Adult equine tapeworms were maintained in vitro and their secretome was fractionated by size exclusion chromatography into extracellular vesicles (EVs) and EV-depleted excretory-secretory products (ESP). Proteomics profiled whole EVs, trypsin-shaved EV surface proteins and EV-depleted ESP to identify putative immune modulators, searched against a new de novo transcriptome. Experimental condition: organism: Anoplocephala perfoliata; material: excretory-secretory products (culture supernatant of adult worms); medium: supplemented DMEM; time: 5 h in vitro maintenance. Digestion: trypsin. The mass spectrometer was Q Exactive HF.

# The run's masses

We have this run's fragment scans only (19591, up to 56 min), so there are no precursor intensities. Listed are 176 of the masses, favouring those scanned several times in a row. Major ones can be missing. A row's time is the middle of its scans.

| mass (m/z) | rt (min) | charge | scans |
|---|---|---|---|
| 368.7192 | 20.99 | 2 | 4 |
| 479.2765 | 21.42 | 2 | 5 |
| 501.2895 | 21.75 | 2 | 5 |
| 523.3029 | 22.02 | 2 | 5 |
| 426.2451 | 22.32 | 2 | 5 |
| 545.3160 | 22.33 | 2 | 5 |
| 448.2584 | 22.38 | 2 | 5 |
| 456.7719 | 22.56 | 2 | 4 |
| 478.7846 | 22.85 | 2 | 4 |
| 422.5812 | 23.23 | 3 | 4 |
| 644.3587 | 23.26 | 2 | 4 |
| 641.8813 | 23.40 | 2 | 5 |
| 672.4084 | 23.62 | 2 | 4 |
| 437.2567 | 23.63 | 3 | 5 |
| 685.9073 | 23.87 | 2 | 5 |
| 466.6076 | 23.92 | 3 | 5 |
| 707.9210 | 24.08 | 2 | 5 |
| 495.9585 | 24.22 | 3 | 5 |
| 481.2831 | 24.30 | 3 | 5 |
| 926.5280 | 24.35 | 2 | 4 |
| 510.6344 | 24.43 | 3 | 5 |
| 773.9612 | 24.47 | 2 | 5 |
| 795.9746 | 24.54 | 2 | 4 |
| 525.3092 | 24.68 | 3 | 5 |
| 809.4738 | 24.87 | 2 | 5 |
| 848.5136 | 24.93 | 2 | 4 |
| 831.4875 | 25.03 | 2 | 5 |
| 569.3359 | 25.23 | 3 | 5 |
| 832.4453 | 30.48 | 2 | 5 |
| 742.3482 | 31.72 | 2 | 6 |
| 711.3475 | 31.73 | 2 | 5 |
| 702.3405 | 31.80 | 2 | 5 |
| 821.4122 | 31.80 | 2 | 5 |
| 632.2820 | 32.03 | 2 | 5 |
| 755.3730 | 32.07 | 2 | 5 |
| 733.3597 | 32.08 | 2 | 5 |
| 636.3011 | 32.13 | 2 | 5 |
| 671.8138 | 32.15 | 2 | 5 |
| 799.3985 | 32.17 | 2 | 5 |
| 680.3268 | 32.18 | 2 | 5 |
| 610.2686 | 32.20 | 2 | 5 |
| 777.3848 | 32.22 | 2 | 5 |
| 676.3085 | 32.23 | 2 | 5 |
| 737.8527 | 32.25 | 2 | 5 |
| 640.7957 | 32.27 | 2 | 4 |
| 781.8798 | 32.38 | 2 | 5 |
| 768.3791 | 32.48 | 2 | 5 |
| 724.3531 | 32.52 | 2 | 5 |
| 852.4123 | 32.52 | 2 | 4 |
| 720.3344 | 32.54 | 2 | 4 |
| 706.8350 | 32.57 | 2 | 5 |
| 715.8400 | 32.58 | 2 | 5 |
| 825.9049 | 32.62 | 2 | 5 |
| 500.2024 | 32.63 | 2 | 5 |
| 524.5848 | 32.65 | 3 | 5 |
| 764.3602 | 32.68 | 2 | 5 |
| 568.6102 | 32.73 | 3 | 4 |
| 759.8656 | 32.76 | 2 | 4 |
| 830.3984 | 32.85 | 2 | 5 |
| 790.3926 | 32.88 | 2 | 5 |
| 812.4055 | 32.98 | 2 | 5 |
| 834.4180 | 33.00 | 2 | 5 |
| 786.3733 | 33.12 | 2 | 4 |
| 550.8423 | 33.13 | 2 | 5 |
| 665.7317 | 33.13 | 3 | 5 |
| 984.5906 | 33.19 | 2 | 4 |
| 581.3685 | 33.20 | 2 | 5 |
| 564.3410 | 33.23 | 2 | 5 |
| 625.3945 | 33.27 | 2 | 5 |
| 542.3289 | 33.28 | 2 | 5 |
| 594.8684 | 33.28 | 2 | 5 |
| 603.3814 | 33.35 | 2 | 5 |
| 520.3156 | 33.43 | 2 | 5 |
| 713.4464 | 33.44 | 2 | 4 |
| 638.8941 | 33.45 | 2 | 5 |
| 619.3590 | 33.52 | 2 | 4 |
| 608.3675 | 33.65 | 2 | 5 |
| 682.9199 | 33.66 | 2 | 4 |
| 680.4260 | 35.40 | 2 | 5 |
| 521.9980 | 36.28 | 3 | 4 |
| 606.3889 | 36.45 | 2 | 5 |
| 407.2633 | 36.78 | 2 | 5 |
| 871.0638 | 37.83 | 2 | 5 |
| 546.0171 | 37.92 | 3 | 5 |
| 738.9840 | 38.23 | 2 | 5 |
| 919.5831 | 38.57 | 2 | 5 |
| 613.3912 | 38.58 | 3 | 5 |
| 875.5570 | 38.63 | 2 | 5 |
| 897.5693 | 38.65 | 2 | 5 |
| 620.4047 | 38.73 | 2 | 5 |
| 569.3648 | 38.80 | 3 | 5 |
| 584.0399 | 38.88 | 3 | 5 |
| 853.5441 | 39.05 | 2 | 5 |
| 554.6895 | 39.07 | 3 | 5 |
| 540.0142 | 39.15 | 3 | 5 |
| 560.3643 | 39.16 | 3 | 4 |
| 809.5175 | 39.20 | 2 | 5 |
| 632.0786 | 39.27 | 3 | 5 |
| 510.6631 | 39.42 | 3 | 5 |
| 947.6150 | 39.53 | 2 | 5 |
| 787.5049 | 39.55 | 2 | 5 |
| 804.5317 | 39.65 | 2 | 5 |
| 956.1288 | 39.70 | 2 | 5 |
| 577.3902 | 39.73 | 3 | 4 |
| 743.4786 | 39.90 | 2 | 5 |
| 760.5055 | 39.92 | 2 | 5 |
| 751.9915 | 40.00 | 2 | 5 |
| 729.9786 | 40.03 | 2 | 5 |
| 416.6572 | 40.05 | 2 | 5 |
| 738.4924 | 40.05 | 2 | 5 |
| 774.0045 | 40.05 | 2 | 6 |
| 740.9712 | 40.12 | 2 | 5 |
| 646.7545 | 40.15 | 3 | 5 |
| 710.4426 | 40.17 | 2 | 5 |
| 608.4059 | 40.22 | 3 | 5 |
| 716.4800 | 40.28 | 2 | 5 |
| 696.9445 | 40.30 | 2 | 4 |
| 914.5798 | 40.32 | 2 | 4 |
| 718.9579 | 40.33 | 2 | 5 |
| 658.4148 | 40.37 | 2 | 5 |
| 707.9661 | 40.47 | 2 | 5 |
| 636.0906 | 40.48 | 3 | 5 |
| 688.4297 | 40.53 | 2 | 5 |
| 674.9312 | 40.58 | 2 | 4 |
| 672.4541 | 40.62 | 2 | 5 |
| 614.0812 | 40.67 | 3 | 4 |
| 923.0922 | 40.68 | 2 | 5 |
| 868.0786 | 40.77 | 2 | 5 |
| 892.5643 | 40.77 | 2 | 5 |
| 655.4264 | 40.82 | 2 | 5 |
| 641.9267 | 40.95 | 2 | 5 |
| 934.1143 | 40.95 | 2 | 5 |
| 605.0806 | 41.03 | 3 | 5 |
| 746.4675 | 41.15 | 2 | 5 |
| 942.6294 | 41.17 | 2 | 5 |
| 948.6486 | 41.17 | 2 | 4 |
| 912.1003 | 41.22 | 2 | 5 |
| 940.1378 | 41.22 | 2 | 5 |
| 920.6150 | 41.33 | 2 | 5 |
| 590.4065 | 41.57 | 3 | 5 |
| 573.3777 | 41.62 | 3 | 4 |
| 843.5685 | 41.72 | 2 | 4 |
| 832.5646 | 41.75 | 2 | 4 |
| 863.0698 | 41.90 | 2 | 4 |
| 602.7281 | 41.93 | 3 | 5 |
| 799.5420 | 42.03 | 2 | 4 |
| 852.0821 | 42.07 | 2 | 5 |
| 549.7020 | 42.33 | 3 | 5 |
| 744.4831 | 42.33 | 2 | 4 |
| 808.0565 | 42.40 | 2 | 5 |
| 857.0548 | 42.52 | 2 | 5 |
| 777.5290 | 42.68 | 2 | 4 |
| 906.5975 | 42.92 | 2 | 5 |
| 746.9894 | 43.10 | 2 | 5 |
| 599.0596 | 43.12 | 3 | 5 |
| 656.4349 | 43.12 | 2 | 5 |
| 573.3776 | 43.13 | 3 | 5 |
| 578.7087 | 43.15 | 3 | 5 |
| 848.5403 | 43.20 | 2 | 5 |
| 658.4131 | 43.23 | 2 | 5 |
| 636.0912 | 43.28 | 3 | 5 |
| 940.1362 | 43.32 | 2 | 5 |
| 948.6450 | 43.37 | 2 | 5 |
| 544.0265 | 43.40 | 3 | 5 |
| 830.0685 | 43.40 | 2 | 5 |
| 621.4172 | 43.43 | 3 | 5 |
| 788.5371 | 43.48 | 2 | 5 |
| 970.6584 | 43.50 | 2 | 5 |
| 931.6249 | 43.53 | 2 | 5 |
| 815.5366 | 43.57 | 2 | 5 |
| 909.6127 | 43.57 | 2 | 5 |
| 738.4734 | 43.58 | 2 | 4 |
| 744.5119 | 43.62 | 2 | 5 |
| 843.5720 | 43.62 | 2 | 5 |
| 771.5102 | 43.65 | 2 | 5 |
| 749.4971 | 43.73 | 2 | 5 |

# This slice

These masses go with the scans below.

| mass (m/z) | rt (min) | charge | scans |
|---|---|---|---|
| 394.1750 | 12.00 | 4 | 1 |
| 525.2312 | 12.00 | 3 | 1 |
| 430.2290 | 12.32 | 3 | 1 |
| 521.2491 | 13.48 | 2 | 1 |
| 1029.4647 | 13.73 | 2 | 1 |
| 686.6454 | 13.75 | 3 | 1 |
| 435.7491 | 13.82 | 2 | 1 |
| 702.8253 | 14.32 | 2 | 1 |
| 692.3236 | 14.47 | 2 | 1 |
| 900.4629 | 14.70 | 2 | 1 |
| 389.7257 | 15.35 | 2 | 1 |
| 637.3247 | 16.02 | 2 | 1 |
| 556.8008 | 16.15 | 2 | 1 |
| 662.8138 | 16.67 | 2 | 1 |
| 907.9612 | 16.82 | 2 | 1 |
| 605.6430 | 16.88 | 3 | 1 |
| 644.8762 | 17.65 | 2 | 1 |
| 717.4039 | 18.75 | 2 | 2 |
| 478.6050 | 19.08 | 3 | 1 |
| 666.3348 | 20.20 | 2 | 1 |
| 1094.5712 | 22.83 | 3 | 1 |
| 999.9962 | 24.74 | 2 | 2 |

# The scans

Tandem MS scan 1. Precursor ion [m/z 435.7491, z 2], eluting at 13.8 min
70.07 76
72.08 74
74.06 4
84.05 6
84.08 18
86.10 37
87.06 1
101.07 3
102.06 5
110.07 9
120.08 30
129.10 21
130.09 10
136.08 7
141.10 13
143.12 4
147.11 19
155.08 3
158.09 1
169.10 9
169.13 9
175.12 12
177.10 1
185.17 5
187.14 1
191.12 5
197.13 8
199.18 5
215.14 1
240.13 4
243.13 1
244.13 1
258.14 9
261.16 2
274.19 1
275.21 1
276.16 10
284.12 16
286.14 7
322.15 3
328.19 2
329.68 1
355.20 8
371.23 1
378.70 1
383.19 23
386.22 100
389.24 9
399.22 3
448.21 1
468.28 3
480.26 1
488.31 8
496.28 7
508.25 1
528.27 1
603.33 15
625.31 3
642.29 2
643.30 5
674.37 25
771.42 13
Ion assignments: 147.11 y1 +K; 276.16 y2 +E; 389.24 y3 +I; 488.31 y4 +V; 603.33 y5 +D; 674.37 y6 +A; 771.42 y7 +P; 386.22 y7++; 197.13 b2 +VP; 383.19 b4 +AD; 129.10 y1-H2O; 130.09 y1-NH3; 258.14 y2-H2O; 371.23 y3-H2O; 169.13 a2; 355.20 a4; 141.10 internal PA-CO; 169.10 internal PA; 215.14 internal IE-CO; 243.13 internal IE; 284.12 internal PAD; 286.14 internal ADV; 328.19 internal DVI; 496.28 internal PADVI; 70.07 Imm-P; 72.08 Imm-V; 84.05 Imm-E-H2O; 84.08 Imm-K-NH3; 86.10 Imm-L/I; 102.06 Imm-E
Candidate peptides: {"VPADVIEK": "99%"}

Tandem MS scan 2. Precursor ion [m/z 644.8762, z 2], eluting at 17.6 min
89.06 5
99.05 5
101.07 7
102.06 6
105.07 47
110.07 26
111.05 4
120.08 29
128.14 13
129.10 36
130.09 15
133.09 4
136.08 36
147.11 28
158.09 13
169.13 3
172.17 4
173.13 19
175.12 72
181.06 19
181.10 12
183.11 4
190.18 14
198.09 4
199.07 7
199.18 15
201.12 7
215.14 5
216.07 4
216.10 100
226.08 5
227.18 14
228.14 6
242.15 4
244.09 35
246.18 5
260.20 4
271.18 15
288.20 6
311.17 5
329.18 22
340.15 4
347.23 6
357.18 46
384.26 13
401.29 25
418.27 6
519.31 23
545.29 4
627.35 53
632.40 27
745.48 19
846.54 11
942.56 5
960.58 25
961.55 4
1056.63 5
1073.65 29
Ion assignments: 147.11 y1 +K; 246.18 y2 +V; 347.23 y3 +T; 418.27 y4 +A; 519.31 y5 +T; 632.40 y6 +I; 745.48 y7 +I; 846.54 y8 +T; 960.58 y9 +N; 1073.65 y10 +L; 216.10 b2 +SQ; 329.18 b3 +L; 129.10 y1-H2O; 130.09 y1-NH3; 942.56 y9-H2O; 1056.63 y10-NH3; 198.09 b2-H2O; 199.07 b2-NH3; 311.17 b3-H2O; 101.07 Imm-Q
Candidate peptides: {"SQLNTIITATVK": "99%"}

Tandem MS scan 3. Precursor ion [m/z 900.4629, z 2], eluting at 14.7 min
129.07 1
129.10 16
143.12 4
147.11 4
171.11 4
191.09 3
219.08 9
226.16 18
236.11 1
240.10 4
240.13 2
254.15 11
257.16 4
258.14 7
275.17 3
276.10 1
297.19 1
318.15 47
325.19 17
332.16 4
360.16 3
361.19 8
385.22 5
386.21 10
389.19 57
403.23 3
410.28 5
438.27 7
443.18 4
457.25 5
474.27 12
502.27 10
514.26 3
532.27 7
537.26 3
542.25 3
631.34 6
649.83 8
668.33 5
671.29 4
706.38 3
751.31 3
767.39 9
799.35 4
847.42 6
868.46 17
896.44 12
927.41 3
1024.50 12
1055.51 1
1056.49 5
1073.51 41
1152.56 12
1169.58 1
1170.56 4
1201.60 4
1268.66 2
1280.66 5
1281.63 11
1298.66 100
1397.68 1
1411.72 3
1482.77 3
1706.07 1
Ion assignments: 147.11 y1 +K; 275.17 y2 +Q; 403.23 y3 +Q; 532.27 y4 +E; 171.11 b2 +GL; 318.15 b3 +M(ox); 389.19 b4 +A; 502.27 b5 +I; 1169.58 b11; 129.10 y1-H2O; 257.16 y2-H2O; 258.14 y2-NH3; 385.22 y3-H2O; 386.21 y3-NH3; 514.26 y4-H2O; 254.15 b3-CH4SO; 325.19 b4-CH4SO; 438.27 b5-CH4SO; 1152.56 b11-NH3; 143.12 a2; 361.19 a4; 474.27 a5; 332.16 internal LM(ox)A; 410.28 internal AIPK; 443.18 internal PESE; 668.33 internal PKPESE
Candidate peptides: {"GLM(ox)AIPKPESEPEQQK at M+2": "99%"}

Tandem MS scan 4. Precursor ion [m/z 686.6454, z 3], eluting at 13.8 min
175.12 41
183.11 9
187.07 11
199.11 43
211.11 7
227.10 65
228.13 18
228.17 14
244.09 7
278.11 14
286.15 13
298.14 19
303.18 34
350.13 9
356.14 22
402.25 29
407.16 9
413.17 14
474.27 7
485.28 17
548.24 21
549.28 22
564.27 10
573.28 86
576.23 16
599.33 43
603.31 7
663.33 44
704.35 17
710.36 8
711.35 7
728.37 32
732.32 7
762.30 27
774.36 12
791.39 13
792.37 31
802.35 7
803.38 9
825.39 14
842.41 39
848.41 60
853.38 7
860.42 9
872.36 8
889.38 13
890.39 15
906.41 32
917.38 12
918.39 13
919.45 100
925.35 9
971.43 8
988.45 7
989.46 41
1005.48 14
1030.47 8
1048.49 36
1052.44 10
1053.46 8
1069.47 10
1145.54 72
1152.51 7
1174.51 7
Ion assignments: 175.12 y1 +R; 303.18 y2 +Q; 402.25 y3 +V; 549.28 y4 +M(ox); 663.33 y5 +N; 792.37 y6 +E; 906.41 y7 +N; 1069.47 y8 +Y; 228.17 b2 +VK; 803.38 b7; 860.42 b8 +G; 989.46 b9 +E; 1152.51 b10 +Y; 286.15 y2-NH3; 485.28 y4-CH4SO; 599.33 y5-CH4SO; 728.37 y6-CH4SO; 774.36 y6-H2O; 889.38 y7-NH3; 1005.48 y8-CH4SO; 1052.44 y8-NH3; 842.41 b8-H2O; 278.11 internal GYG; 350.13 internal EGY; 356.14 internal PEE; 407.16 internal EYN; 413.17 internal PEEG; 576.23 internal PEEGY; 890.39 y7-NH3 isotope
Candidate peptides: {"VKPEEGYGEYNENM(ox)VQR": "99%"}

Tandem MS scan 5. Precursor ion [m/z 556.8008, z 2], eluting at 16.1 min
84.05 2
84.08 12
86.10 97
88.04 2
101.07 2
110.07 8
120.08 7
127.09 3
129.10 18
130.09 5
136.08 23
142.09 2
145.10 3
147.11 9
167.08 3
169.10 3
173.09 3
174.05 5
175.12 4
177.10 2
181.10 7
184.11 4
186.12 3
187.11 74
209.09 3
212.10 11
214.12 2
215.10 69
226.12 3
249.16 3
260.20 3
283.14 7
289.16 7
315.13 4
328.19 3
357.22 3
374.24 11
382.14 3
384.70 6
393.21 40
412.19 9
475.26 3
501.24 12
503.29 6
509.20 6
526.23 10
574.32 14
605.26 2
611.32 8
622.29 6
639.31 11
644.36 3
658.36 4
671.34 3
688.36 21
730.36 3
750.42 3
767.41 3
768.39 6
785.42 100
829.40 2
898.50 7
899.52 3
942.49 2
Ion assignments: 147.11 y1 +K; 260.20 y2 +L; 374.24 y3 +N; 503.29 y4 +E; 574.32 y5 +A; 688.36 y6 +N; 785.42 y7 +P; 393.21 y7++; 898.50 y8 +I; 215.10 b2 +DV; 328.19 b3 +I; 129.10 y1-H2O; 130.09 y1-NH3; 357.22 y3-NH3; 671.34 y6-NH3; 767.41 y7-H2O; 768.39 y7-NH3; 384.70 y7-NH3++; 88.04 a1; 187.11 a2; 184.11 internal PN-CO; 212.10 internal PN; 283.14 internal PNA; 315.13 internal NAE; 412.19 internal PNAE; 526.23 internal PNAEN; 639.31 internal PNAENL; 84.05 Imm-E-H2O; 84.08 Imm-K-NH3; 86.10 Imm-L/I
Candidate peptides: {"DVIPNAENLK": "99%"}

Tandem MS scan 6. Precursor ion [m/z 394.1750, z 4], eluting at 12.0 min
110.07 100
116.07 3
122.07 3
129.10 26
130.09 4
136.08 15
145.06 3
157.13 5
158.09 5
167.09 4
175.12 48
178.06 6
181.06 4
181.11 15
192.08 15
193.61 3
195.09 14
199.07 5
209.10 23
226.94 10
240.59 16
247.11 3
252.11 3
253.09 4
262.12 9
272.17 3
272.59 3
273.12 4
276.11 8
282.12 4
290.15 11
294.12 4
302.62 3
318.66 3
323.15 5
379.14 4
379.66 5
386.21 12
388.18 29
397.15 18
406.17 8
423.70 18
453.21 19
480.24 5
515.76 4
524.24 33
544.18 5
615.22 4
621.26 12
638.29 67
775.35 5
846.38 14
Ion assignments: 175.12 y1 +R; 290.15 y2 +D; 453.21 y3 +Y; 524.24 y4 +A; 638.29 y5 +N; 775.35 y6 +H; 388.18 y6++; 846.38 y7 +A; 423.70 y7++; 480.24 y8++ +L; 515.76 y9++ +A; 282.12 b3 +SGH; 397.15 b4 +D; 544.18 b5 +M(ox); 272.59 b5++; 615.22 b6 +A; 158.09 y1-NH3; 273.12 y2-NH3; 621.26 y5-NH3; 379.66 y6-NH3++; 379.14 b4-H2O; 167.09 internal GH-CO; 181.11 internal AH-CO; 195.09 internal GH; 209.10 internal AH; 252.11 internal HN; 253.09 internal HD; 323.15 internal AHN; 110.07 Imm-H; 136.08 Imm-Y
Candidate peptides: {"SGHDM(ox)ALAHNAYDR": "99%"}

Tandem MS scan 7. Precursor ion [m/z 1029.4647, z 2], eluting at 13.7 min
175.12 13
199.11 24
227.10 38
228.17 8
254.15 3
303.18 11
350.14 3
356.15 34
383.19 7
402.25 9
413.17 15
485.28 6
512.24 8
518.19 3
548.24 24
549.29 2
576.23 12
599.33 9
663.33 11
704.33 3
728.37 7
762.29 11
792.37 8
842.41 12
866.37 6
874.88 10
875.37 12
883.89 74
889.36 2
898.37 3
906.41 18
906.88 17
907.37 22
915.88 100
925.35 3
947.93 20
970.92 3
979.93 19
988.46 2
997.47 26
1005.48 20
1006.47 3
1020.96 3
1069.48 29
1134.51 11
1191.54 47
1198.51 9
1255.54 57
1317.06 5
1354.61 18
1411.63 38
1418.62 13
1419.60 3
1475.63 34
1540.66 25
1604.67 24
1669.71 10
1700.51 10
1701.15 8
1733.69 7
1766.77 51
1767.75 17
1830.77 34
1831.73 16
The same neutral mass as scan 4, at another charge and at about the same time. Shared peaks include scan 4's y1, y2, y3, y4, y5, y6, y7 and y8.
Ion assignments: 175.12 y1 +R; 303.18 y2 +Q; 402.25 y3 +V; 549.29 y4 +M(ox); 663.33 y5 +N; 792.37 y6 +E; 906.41 y7 +N; 1069.48 y8 +Y; 1198.51 y9 +E; 1255.54 y10 +G; 1418.62 y11 +Y; 1475.63 y12 +G; 1604.67 y13 +E; 1733.69 y14 +E; 1830.77 y15 +P; 915.88 y15++; 979.93 y16++ +K; 228.17 b2 +VK; 485.28 y4-CH4SO; 599.33 y5-CH4SO; 728.37 y6-CH4SO; 1005.48 y8-CH4SO; 1191.54 y10-CH4SO; 1354.61 y11-CH4SO; 1411.63 y12-CH4SO; 1540.66 y13-CH4SO; 1669.71 y14-CH4SO; 1766.77 y15-CH4SO; 883.89 y15-CH4SO++; 906.88 y15-H2O++; 907.37 y15-NH3++; 947.93 y16-CH4SO++; 970.92 y16-H2O++; 842.41 b8-H2O; 1134.51 b10-H2O; 997.47 precursor-CH4SO++; 1020.96 precursor-NH3++; 199.11 internal PE-CO; 227.10 internal PE; 350.14 internal EGY; 356.15 internal PEE; 413.17 internal PEEG; 576.23 internal PEEGY
Candidate peptides: {"VKPEEGYGEYNENM(ox)VQR": "99%"}

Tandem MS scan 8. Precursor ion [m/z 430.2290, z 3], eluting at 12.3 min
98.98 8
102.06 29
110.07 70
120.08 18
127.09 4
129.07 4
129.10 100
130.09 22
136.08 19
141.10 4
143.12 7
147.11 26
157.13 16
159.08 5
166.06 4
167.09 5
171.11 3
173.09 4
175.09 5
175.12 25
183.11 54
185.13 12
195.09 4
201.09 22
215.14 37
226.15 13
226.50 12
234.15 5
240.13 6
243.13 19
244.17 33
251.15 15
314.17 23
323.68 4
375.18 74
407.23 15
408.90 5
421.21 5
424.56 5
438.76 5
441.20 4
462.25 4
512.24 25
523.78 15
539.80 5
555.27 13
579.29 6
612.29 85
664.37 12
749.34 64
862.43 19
Ion assignments: 175.12 y1 +R; 612.29 y6; 749.34 y7 +H; 375.18 y7++; 862.43 y8 +I; 523.78 y10++ +AI; 243.13 b2 +LE; 314.17 b3 +A; 579.29 y11-H2O++; 215.14 a2; 157.13 internal AI-CO; 167.09 internal HG-CO; 173.09 internal EA-CO; 185.13 internal AI; 195.09 internal HG; 201.09 internal EA; 251.15 internal IH; 102.06 Imm-E; 110.07 Imm-H
Candidate peptides: {"LEAIIHGGGHER": "50%", "IEAIIHGGGHER": "50%"}
Leucine and isoleucine cannot be told apart here.

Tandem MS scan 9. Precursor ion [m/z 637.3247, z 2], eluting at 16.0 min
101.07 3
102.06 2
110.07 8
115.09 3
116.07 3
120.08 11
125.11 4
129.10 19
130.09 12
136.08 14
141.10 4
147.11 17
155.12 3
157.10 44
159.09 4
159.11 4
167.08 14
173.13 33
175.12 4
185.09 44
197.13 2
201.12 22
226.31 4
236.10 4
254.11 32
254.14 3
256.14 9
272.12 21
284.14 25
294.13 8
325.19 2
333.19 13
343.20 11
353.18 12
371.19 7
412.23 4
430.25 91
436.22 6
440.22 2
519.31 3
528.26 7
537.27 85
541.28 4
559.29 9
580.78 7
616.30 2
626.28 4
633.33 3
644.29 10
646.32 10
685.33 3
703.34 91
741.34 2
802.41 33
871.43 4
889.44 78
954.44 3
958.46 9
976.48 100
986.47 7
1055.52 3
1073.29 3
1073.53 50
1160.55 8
Ion assignments: 147.11 y1 +K; 333.19 y2 +W; 430.25 y3 +P; 559.29 y4 +E; 646.32 y5 +S; 703.34 y6 +G; 802.41 y7 +V; 889.44 y8 +S; 976.48 y9 +S; 1073.53 y10 +P; 537.27 y10++; 1160.55 y11 +S; 580.78 y11++; 201.12 b2 +LS; 129.10 y1-H2O; 130.09 y1-NH3; 541.28 y4-H2O; 685.33 y6-H2O; 871.43 y8-H2O; 436.22 y8-H2O++; 958.46 y9-H2O; 1055.52 y10-H2O; 528.26 y10-H2O++; 173.13 a2; 157.10 internal VG; 167.08 internal SP-H2O; 185.09 internal SP; 254.11 internal SPS-H2O; 256.14 internal PW-CO; 272.12 internal SPS; 284.14 internal PW; 371.19 internal PSSV; 102.06 Imm-E; 159.09 Imm-W
Candidate peptides: {"LSPSSVGSEPWK": "99%"}

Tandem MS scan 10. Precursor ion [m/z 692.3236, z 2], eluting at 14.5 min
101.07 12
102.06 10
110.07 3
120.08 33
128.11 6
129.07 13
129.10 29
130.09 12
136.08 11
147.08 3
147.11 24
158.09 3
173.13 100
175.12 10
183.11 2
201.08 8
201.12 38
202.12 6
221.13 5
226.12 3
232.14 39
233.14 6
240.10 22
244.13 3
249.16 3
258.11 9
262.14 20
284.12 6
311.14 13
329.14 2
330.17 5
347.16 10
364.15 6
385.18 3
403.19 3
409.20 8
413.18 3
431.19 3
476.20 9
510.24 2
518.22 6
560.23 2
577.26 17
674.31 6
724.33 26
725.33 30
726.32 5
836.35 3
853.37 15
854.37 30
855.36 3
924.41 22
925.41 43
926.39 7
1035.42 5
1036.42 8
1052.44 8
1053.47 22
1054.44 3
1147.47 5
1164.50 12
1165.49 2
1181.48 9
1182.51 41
Ion assignments: 175.12 y1 +R; 232.14 y2 +G; 347.16 y3 +D; 577.26 y5 +TE; 724.33 y6 +F; 853.37 y7 +E; 924.41 y8 +A; 201.12 b2 +TV; 330.17 b3 +E; 158.09 y1-NH3; 560.23 y5-NH3; 836.35 y7-NH3; 518.22 y9-NH3++; 183.11 b2-H2O; 173.13 a2; 240.10 internal EQ-H2O; 258.11 internal EQ; 101.07 Imm-Q; 102.06 Imm-E; 120.08 Imm-F; 725.33 y6 isotope; 854.37 y7 isotope; 925.41 y8 isotope
Candidate peptides: {"TVEQAEFTEDGR at M+2": "55%", "TVEQ(deam)AEFTEDGR at M+1": "30%"}
Either deamidation, or the instrument picked a heavier isotope.

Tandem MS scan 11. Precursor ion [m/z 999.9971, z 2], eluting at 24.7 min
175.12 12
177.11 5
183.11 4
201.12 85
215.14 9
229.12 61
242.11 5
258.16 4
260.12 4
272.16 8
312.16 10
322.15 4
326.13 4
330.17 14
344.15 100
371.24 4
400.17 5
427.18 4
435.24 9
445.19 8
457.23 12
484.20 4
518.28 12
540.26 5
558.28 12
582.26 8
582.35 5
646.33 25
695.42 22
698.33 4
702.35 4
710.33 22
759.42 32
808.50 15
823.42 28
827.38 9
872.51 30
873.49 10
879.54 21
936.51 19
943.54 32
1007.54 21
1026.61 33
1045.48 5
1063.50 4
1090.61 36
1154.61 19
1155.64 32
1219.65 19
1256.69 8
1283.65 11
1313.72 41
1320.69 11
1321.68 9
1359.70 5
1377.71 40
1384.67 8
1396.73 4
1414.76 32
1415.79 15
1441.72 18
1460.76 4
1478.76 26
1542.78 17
Ion assignments: 175.12 y1 +R; 322.15 y2 +M(ox); 435.24 y3 +L; 710.33 y5 +QM(ox); 823.42 y6 +L; 936.51 y7 +L; 1007.54 y8 +A; 1154.61 y9 +F; 1283.65 y10 +E; 1441.72 y12 +GT; 1542.78 y13 +T; 229.12 b2 +DL; 344.15 b3 +D; 457.23 b4 +L; 558.28 b5 +T; 1063.50 b10; 258.16 y2-CH4SO; 371.24 y3-CH4SO; 518.28 y4-CH4SO; 646.33 y5-CH4SO; 759.42 y6-CH4SO; 872.51 y7-CH4SO; 943.54 y8-CH4SO; 1090.61 y9-CH4SO; 1219.65 y10-CH4SO; 1320.69 y11-CH4SO; 1377.71 y12-CH4SO; 1478.76 y13-CH4SO; 326.13 b3-H2O; 540.26 b5-H2O; 698.33 b7-H2O; 827.38 b8-H2O; 1045.48 b10-H2O; 201.12 a2; 215.14 internal LT; 242.11 internal TGT-H2O; 260.12 internal TGT; 272.16 internal LTG; 312.16 internal DLT-H2O; 330.17 internal DLT
Candidate peptides: {"DLDLTGTEFALLQM(ox)LM(ox)R": "99%"}

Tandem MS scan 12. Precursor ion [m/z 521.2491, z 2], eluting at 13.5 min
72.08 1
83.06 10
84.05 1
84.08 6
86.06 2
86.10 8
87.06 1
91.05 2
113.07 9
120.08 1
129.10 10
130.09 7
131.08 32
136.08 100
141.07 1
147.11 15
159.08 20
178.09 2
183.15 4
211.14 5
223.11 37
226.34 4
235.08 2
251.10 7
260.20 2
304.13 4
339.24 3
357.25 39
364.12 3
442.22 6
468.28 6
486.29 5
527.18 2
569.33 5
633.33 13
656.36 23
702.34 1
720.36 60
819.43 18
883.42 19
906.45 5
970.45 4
Ion assignments: 147.11 y1 +K; 260.20 y2 +L; 357.25 y3 +P; 486.29 y4 +E; 633.33 y5 +M(ox); 720.36 y6 +S; 883.42 y7 +Y; 442.22 y7++; 970.45 y8 +S; 159.08 b2 +AS; 129.10 y1-H2O; 130.09 y1-NH3; 339.24 y3-H2O; 468.28 y4-H2O; 569.33 y5-CH4SO; 656.36 y6-CH4SO; 819.43 y7-CH4SO; 906.45 y8-CH4SO; 141.07 b2-H2O; 304.13 b3-H2O; 131.08 a2; 183.15 internal PL-CO; 211.14 internal PL; 223.11 internal SY-CO; 235.08 internal SM(ox); 251.10 internal SY; 364.12 internal SM(ox)E; 527.18 internal YSM(ox)E; 84.05 Imm-E-H2O; 84.08 Imm-K-NH3; 86.10 Imm-L/I; 136.08 Imm-Y
Candidate peptides: {"ASYSM(ox)EPLK": "99%"}

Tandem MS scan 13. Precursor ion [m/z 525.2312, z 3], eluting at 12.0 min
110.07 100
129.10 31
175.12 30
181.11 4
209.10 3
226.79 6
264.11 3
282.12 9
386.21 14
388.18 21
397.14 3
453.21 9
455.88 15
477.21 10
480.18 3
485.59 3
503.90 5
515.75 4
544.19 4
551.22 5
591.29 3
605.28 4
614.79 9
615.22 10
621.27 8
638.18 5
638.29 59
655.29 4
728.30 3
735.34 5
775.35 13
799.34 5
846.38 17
Same neutral mass as scan 6, at another charge and at about the same time. The peaks in common include scan 6's b6, y1, y3, y5, y6, y6++, y7 and y9++.
Ion assignments: 175.12 y1 +R; 453.21 y3 +YD; 638.29 y5 +NA; 775.35 y6 +H; 388.18 y6++; 846.38 y7 +A; 515.75 y9++ +AL; 477.21 y12+++ +HDM(ox); 282.12 b3 +SGH; 397.14 b4 +D; 615.22 b6 +M(ox)A; 728.30 b7 +L; 799.34 b8 +A; 264.11 b3-H2O; 480.18 b5-CH4SO; 551.22 b6-CH4SO; 735.34 b8-CH4SO; 503.90 precursor-CH4SO+++; 181.11 internal AH-CO; 209.10 internal AH; 110.07 Imm-H
Candidate peptides: {"SGHDM(ox)ALAHNAYDR": "99%"}

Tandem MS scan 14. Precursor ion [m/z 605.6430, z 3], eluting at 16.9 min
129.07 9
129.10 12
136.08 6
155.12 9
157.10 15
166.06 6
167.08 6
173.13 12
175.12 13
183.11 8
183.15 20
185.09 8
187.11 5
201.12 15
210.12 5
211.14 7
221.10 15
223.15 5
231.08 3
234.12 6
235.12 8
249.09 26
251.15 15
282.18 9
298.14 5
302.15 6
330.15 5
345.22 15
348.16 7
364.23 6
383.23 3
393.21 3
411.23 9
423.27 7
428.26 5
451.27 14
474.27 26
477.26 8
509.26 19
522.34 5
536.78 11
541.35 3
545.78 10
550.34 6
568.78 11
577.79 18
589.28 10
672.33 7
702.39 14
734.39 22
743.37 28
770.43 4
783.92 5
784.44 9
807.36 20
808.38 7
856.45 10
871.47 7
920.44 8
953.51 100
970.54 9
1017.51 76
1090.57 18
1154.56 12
Ion assignments: 175.12 y1 +R; 345.22 y3 +GL; 474.27 y4 +E; 589.28 y5 +D; 807.36 y7 +AM(ox); 920.44 y8 +I; 1017.51 y9 +P; 509.26 y9++; 1154.56 y10 +H; 577.79 y10++; 734.39 y13++ +SLI; 783.92 y14++ +V; 249.09 b2 +M(ox)T; 348.16 b3 +V; 672.33 y6-CH4SO; 743.37 y7-CH4SO; 856.45 y8-CH4SO; 953.51 y9-CH4SO; 477.26 y9-CH4SO++; 1090.57 y10-CH4SO; 545.78 y10-CH4SO++; 568.78 y10-H2O++; 702.39 y13-CH4SO++; 185.09 b2-CH4SO; 231.08 b2-H2O; 330.15 b3-H2O; 221.10 a2; 282.18 internal PIA; 364.23 internal LIH; 451.27 internal SLIH
Candidate peptides: {"M(ox)TVSLIHPIAM(ox)DEGLR": "99%"}

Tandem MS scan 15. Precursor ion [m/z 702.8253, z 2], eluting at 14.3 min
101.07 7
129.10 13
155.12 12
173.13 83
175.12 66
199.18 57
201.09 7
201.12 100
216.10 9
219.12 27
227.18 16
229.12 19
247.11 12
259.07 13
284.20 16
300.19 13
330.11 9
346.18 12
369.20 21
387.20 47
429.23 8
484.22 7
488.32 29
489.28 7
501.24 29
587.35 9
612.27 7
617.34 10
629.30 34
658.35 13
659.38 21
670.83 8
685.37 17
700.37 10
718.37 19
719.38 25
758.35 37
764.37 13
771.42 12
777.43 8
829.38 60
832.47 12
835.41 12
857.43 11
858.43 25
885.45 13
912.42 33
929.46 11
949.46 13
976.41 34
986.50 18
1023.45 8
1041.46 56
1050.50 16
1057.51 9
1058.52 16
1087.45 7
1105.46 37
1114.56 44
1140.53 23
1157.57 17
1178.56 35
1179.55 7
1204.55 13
Ion assignments: 175.12 y1 +R; 387.20 y3 +PD; 501.24 y4 +N; 629.30 y5 +Q; 758.35 y6 +E; 829.38 y7 +A; 976.41 y8 +M(ox); 1105.46 y9 +E; 201.12 b2 +SL; 300.19 b3 +V; 429.23 b4 +E; 612.27 y5-NH3; 912.42 y8-CH4SO; 1041.46 y9-CH4SO; 1087.45 y9-H2O; 1140.53 y10-CH4SO; 173.13 a2; 670.83 precursor-CH4SO++; 201.09 internal AE; 229.12 internal VE; 101.07 Imm-Q
Candidate peptides: {"SLVEM(ox)AEQNPDR": "99%"}

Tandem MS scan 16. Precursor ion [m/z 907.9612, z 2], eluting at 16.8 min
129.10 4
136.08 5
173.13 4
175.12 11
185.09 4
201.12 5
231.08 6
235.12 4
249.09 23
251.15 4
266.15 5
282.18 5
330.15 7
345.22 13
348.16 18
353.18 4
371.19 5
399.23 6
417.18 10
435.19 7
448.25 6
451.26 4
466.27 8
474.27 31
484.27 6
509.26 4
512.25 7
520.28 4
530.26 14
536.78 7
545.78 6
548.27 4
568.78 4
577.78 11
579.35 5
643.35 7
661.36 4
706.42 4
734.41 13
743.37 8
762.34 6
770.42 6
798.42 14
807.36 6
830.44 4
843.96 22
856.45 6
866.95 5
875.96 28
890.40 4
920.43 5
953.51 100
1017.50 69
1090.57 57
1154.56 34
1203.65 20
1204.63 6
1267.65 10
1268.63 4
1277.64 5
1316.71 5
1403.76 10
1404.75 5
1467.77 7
The same neutral mass as scan 14, in a different charge state and at about the same time. The peaks in common include scan 14's y1, y3, y4, y7, y9, y9++, y10 and y10++.
Ion assignments: 175.12 y1 +R; 345.22 y3 +GL; 474.27 y4 +E; 807.36 y7 +AM(ox)D; 1017.50 y9 +PI; 509.26 y9++; 1154.56 y10 +H; 577.78 y10++; 1267.65 y11 +I; 1467.77 y13 +SL; 249.09 b2 +M(ox)T; 348.16 b3 +V; 435.19 b4 +S; 548.27 b5 +L; 661.36 b6 +I; 798.42 b7 +H; 743.37 y7-CH4SO; 856.45 y8-CH4SO; 953.51 y9-CH4SO; 1090.57 y10-CH4SO; 545.78 y10-CH4SO++; 568.78 y10-H2O++; 1203.65 y11-CH4SO; 1403.76 y13-CH4SO; 185.09 b2-CH4SO; 231.08 b2-H2O; 330.15 b3-H2O; 371.19 b4-CH4SO; 417.18 b4-H2O; 530.26 b5-H2O; 643.35 b6-H2O; 520.28 a5; 770.42 a7; 875.96 precursor-CH4SO++; 173.13 internal TV-CO; 201.12 internal TV; 235.12 internal HP; 251.15 internal IH; 282.18 internal PIA; 451.26 internal SLIH
Candidate peptides: {"M(ox)TVSLIHPIAM(ox)DEGLR": "99%"}

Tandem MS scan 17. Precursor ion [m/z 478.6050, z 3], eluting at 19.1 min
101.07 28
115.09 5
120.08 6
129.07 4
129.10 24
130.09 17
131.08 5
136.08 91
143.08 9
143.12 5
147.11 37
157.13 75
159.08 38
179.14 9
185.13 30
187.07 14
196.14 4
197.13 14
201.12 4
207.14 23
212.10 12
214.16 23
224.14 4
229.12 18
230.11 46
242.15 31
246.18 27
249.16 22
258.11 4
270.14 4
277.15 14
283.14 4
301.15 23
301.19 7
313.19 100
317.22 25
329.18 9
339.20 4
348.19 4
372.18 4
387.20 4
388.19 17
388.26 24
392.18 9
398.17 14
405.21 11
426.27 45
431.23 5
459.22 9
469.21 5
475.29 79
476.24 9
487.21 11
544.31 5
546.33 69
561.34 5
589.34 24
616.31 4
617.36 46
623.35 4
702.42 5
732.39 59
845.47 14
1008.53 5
Ion assignments: 147.11 y1 +K; 246.18 y2 +V; 317.22 y3 +A; 388.26 y4 +A; 475.29 y5 +S; 546.33 y6 +A; 617.36 y7 +A; 732.39 y8 +D; 845.47 y9 +L; 1008.53 y10 +Y; 185.13 b2 +AI; 313.19 b3 +Q; 426.27 b4 +L; 589.34 b5 +Y; 702.42 b6 +L; 129.10 y1-H2O; 130.09 y1-NH3; 157.13 a2; 561.34 a5; 115.09 internal AA-CO; 131.08 internal AS-CO; 143.08 internal AA; 159.08 internal AS; 187.07 internal DA; 201.12 internal LD-CO; 212.10 internal AAS-H2O; 214.16 internal IQ-CO; 229.12 internal LD; 230.11 internal AAS; 242.15 internal IQ; 249.16 internal LY-CO; 258.11 internal DAA; 277.15 internal LY; 301.15 internal AASA; 329.18 internal SAAV; 392.18 internal YLD; 405.21 internal QLY; 101.07 Imm-Q; 136.08 Imm-Y
Candidate peptides: {"AIQLYLDAASAAVK": "99%"}

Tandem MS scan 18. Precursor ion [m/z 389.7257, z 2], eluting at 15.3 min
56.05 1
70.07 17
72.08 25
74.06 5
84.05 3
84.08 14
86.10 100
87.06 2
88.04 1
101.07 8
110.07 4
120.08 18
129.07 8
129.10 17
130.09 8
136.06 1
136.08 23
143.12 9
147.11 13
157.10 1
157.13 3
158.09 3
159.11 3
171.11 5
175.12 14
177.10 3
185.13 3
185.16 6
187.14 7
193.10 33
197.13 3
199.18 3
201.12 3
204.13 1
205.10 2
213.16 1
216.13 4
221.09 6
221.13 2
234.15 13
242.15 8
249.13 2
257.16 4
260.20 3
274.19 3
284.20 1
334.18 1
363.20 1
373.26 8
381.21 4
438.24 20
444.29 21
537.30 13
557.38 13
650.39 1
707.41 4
Ion assignments: 147.11 y1 +K; 234.15 y2 +S; 381.21 y3 +F; 438.24 y4 +G; 537.30 y5 +V; 650.39 y6 +L; 707.41 y7 +G; 129.07 b2 +AG; 242.15 b3 +L; 129.10 y1-H2O; 130.09 y1-NH3; 216.13 y2-H2O; 363.20 y3-H2O; 101.07 a2; 143.12 internal GL-CO; 157.10 internal VG; 171.11 internal GL; 177.10 internal GF-CO; 185.16 internal LV-CO; 205.10 internal GF; 213.16 internal LV; 72.08 Imm-V; 84.08 Imm-K-NH3; 86.10 Imm-L/I; 120.08 Imm-F
Candidate peptides: {"AGLVGFSK": "99%"}

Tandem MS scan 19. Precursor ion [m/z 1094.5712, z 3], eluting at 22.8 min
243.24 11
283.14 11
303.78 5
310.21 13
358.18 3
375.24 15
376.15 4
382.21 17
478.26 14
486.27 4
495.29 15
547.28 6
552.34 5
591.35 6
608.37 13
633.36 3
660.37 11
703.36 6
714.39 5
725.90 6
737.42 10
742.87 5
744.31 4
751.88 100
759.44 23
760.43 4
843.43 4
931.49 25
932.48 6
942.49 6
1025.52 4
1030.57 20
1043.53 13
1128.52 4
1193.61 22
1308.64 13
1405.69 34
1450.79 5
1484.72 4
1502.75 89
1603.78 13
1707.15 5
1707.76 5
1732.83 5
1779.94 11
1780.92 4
Ion assignments: 375.24 y3 +LSR; 547.28 y5 +GD; 660.37 y6 +I; 759.44 y7 +V; 931.49 y9 +GD; 1030.57 y10 +V; 1193.61 y11 +Y; 1308.64 y12 +D; 1405.69 y13 +P; 703.36 y13++; 1502.75 y14 +P; 751.88 y14++; 1603.78 y15 +T; 1732.83 y16 +E; 283.14 b3 +ANP; 382.21 b4 +V; 495.29 b5 +L; 608.37 b6 +L; 737.42 b7 +E; 1450.79 b13; 725.90 b13++; 1779.94 b16 +VET; 1484.72 y14-H2O; 742.87 y14-H2O++; 478.26 b5-NH3; 591.35 b6-NH3; 310.21 internal PVL; 358.18 internal PIM(ox); 376.15 internal PDY; 486.27 internal PIM(ox)K; 552.34 internal PVLLE; 714.39 internal PIM(ox)KVE
Candidate peptides: {"ANPVLLEPIM(ox)KVEVETPPDYVGDVIGDLSR": "99%"}

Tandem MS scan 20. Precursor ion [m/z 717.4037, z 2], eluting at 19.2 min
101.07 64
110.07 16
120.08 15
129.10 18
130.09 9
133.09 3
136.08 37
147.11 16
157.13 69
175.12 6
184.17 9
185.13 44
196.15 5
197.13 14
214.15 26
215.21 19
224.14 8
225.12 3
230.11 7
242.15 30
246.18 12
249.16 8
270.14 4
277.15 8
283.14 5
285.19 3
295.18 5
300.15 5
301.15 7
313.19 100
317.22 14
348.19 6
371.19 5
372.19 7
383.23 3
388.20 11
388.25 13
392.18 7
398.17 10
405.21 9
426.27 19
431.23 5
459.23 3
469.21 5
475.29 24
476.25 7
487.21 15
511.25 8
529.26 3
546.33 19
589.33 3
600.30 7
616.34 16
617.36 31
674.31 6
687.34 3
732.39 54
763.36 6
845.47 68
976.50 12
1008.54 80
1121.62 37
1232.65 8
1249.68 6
Same neutral mass as scan 17, at another charge and at about the same time. The peaks in common include scan 17's y3, y4, y5, y6, y7, y8, y9 and y10.
Ion assignments: 147.11 y1 +K; 246.18 y2 +V; 317.22 y3 +A; 388.25 y4 +A; 475.29 y5 +S; 546.33 y6 +A; 617.36 y7 +A; 732.39 y8 +D; 845.47 y9 +L; 1008.54 y10 +Y; 1121.62 y11 +L; 1249.68 y12 +Q; 185.13 b2 +AI; 313.19 b3 +Q; 426.27 b4 +L; 589.33 b5 +Y; 129.10 y1-H2O; 130.09 y1-NH3; 1232.65 y12-NH3; 616.34 y12-H2O++; 295.18 b3-H2O; 157.13 a2; 285.19 a3; 214.15 internal IQ-CO; 230.11 internal AAS; 242.15 internal IQ; 249.16 internal LY-CO; 277.15 internal LY; 300.15 internal LDA; 301.15 internal AASA; 371.19 internal LDAA; 392.18 internal YLD; 405.21 internal QLY; 101.07 Imm-Q; 136.08 Imm-Y
Candidate peptides: {"AIQLYLDAASAAVK": "99%"}

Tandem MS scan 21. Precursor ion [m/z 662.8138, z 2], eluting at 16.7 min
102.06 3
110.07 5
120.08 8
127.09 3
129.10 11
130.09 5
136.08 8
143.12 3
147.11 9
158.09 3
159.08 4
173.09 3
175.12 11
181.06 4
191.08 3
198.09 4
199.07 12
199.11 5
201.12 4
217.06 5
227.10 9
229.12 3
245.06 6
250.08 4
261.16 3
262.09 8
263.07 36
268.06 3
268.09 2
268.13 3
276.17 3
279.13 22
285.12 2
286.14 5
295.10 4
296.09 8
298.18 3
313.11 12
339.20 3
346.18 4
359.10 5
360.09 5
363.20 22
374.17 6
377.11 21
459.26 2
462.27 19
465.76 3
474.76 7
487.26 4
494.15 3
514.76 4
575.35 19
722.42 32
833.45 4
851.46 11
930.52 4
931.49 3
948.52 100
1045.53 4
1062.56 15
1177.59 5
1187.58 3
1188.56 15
Ion assignments: 175.12 y1 +R; 276.17 y2 +T; 363.20 y3 +S; 462.27 y4 +V; 575.35 y5 +L; 722.42 y6 +F; 851.46 y7 +E; 948.52 y8 +P; 474.76 y8++; 1062.56 y9 +N; 1177.59 y10 +D; 263.07 b2 +M(ox)D; 377.11 b3 +N; 158.09 y1-NH3; 346.18 y3-NH3; 833.45 y7-H2O; 931.49 y8-NH3; 465.76 y8-H2O++; 1045.53 y9-NH3; 199.07 b2-CH4SO; 245.06 b2-H2O; 313.11 b3-CH4SO; 359.10 b3-H2O; 360.09 b3-NH3; 199.11 internal PE-CO; 227.10 internal PE; 261.16 internal FL; 374.17 internal PEF; 487.26 internal PEFL; 102.06 Imm-E; 120.08 Imm-F
Candidate peptides: {"M(ox)DNPEFLVSTR": "99%"}

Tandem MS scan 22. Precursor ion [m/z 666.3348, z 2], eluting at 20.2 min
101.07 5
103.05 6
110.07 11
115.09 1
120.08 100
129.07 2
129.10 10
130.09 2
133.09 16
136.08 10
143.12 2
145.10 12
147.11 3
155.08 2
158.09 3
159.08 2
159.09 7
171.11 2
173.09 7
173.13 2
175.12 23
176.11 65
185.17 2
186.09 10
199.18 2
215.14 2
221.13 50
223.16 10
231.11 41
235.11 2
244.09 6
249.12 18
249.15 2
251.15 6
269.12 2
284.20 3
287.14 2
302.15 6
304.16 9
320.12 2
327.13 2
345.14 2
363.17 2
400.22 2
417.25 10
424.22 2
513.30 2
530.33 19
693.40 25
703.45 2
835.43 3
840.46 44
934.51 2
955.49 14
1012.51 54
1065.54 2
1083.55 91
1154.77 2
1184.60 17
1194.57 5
Ion assignments: 175.12 y1 +R; 304.16 y2 +E; 417.25 y3 +L; 530.33 y4 +L; 693.40 y5 +Y; 840.46 y6 +F; 955.49 y7 +D; 1012.51 y8 +G; 1083.55 y9 +A; 1184.60 y10 +T; 249.12 b2 +FT; 158.09 y1-NH3; 287.14 y2-NH3; 400.22 y3-NH3; 513.30 y4-NH3; 1065.54 y9-H2O; 231.11 b2-H2O; 302.15 b3-H2O; 221.13 a2; 101.07 internal AG-CO; 129.07 internal AG; 145.10 internal TA-CO; 155.08 internal TA-H2O; 173.09 internal TA; 244.09 internal AGD; 320.12 internal GDF; 345.14 internal TAGD; 424.22 internal FYL; 120.08 Imm-F; 136.08 Imm-Y
Candidate peptides: {"FTAGDFYLLER": "99%"}

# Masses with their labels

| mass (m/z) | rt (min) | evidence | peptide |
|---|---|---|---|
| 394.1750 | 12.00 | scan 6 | SGHDM(ox)ALAHNAYDR |
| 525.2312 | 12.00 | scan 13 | SGHDM(ox)ALAHNAYDR |
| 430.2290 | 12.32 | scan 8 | LEAIIHGGGHER (I or L uncertain) |
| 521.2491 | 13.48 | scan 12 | ASYSM(ox)EPLK |
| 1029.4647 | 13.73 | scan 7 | VKPEEGYGEYNENM(ox)VQR |
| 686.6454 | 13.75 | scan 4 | VKPEEGYGEYNENM(ox)VQR |
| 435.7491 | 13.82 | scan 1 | VPADVIEK |
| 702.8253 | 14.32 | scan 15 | SLVEM(ox)AEQNPDR |
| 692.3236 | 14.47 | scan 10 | TVEQAEFTEDGR at M+2 (uncertain) |
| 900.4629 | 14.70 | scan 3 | GLM(ox)AIPKPESEPEQQK at M+2 |
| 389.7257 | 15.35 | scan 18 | AGLVGFSK |
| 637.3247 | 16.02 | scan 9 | LSPSSVGSEPWK |
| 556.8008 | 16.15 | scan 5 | DVIPNAENLK |
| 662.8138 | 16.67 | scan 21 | M(ox)DNPEFLVSTR |
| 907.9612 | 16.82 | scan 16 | M(ox)TVSLIHPIAM(ox)DEGLR |
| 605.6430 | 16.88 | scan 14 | M(ox)TVSLIHPIAM(ox)DEGLR |
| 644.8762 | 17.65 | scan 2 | SQLNTIITATVK |
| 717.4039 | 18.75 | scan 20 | AIQLYLDAASAAVK |
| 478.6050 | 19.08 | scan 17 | AIQLYLDAASAAVK |
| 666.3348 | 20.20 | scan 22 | FTAGDFYLLER |
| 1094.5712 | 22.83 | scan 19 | ANPVLLEPIM(ox)KVEVETPPDYVGDVIGDLSR |
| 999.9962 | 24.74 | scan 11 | DLDLTGTEFALLQM(ox)LM(ox)R |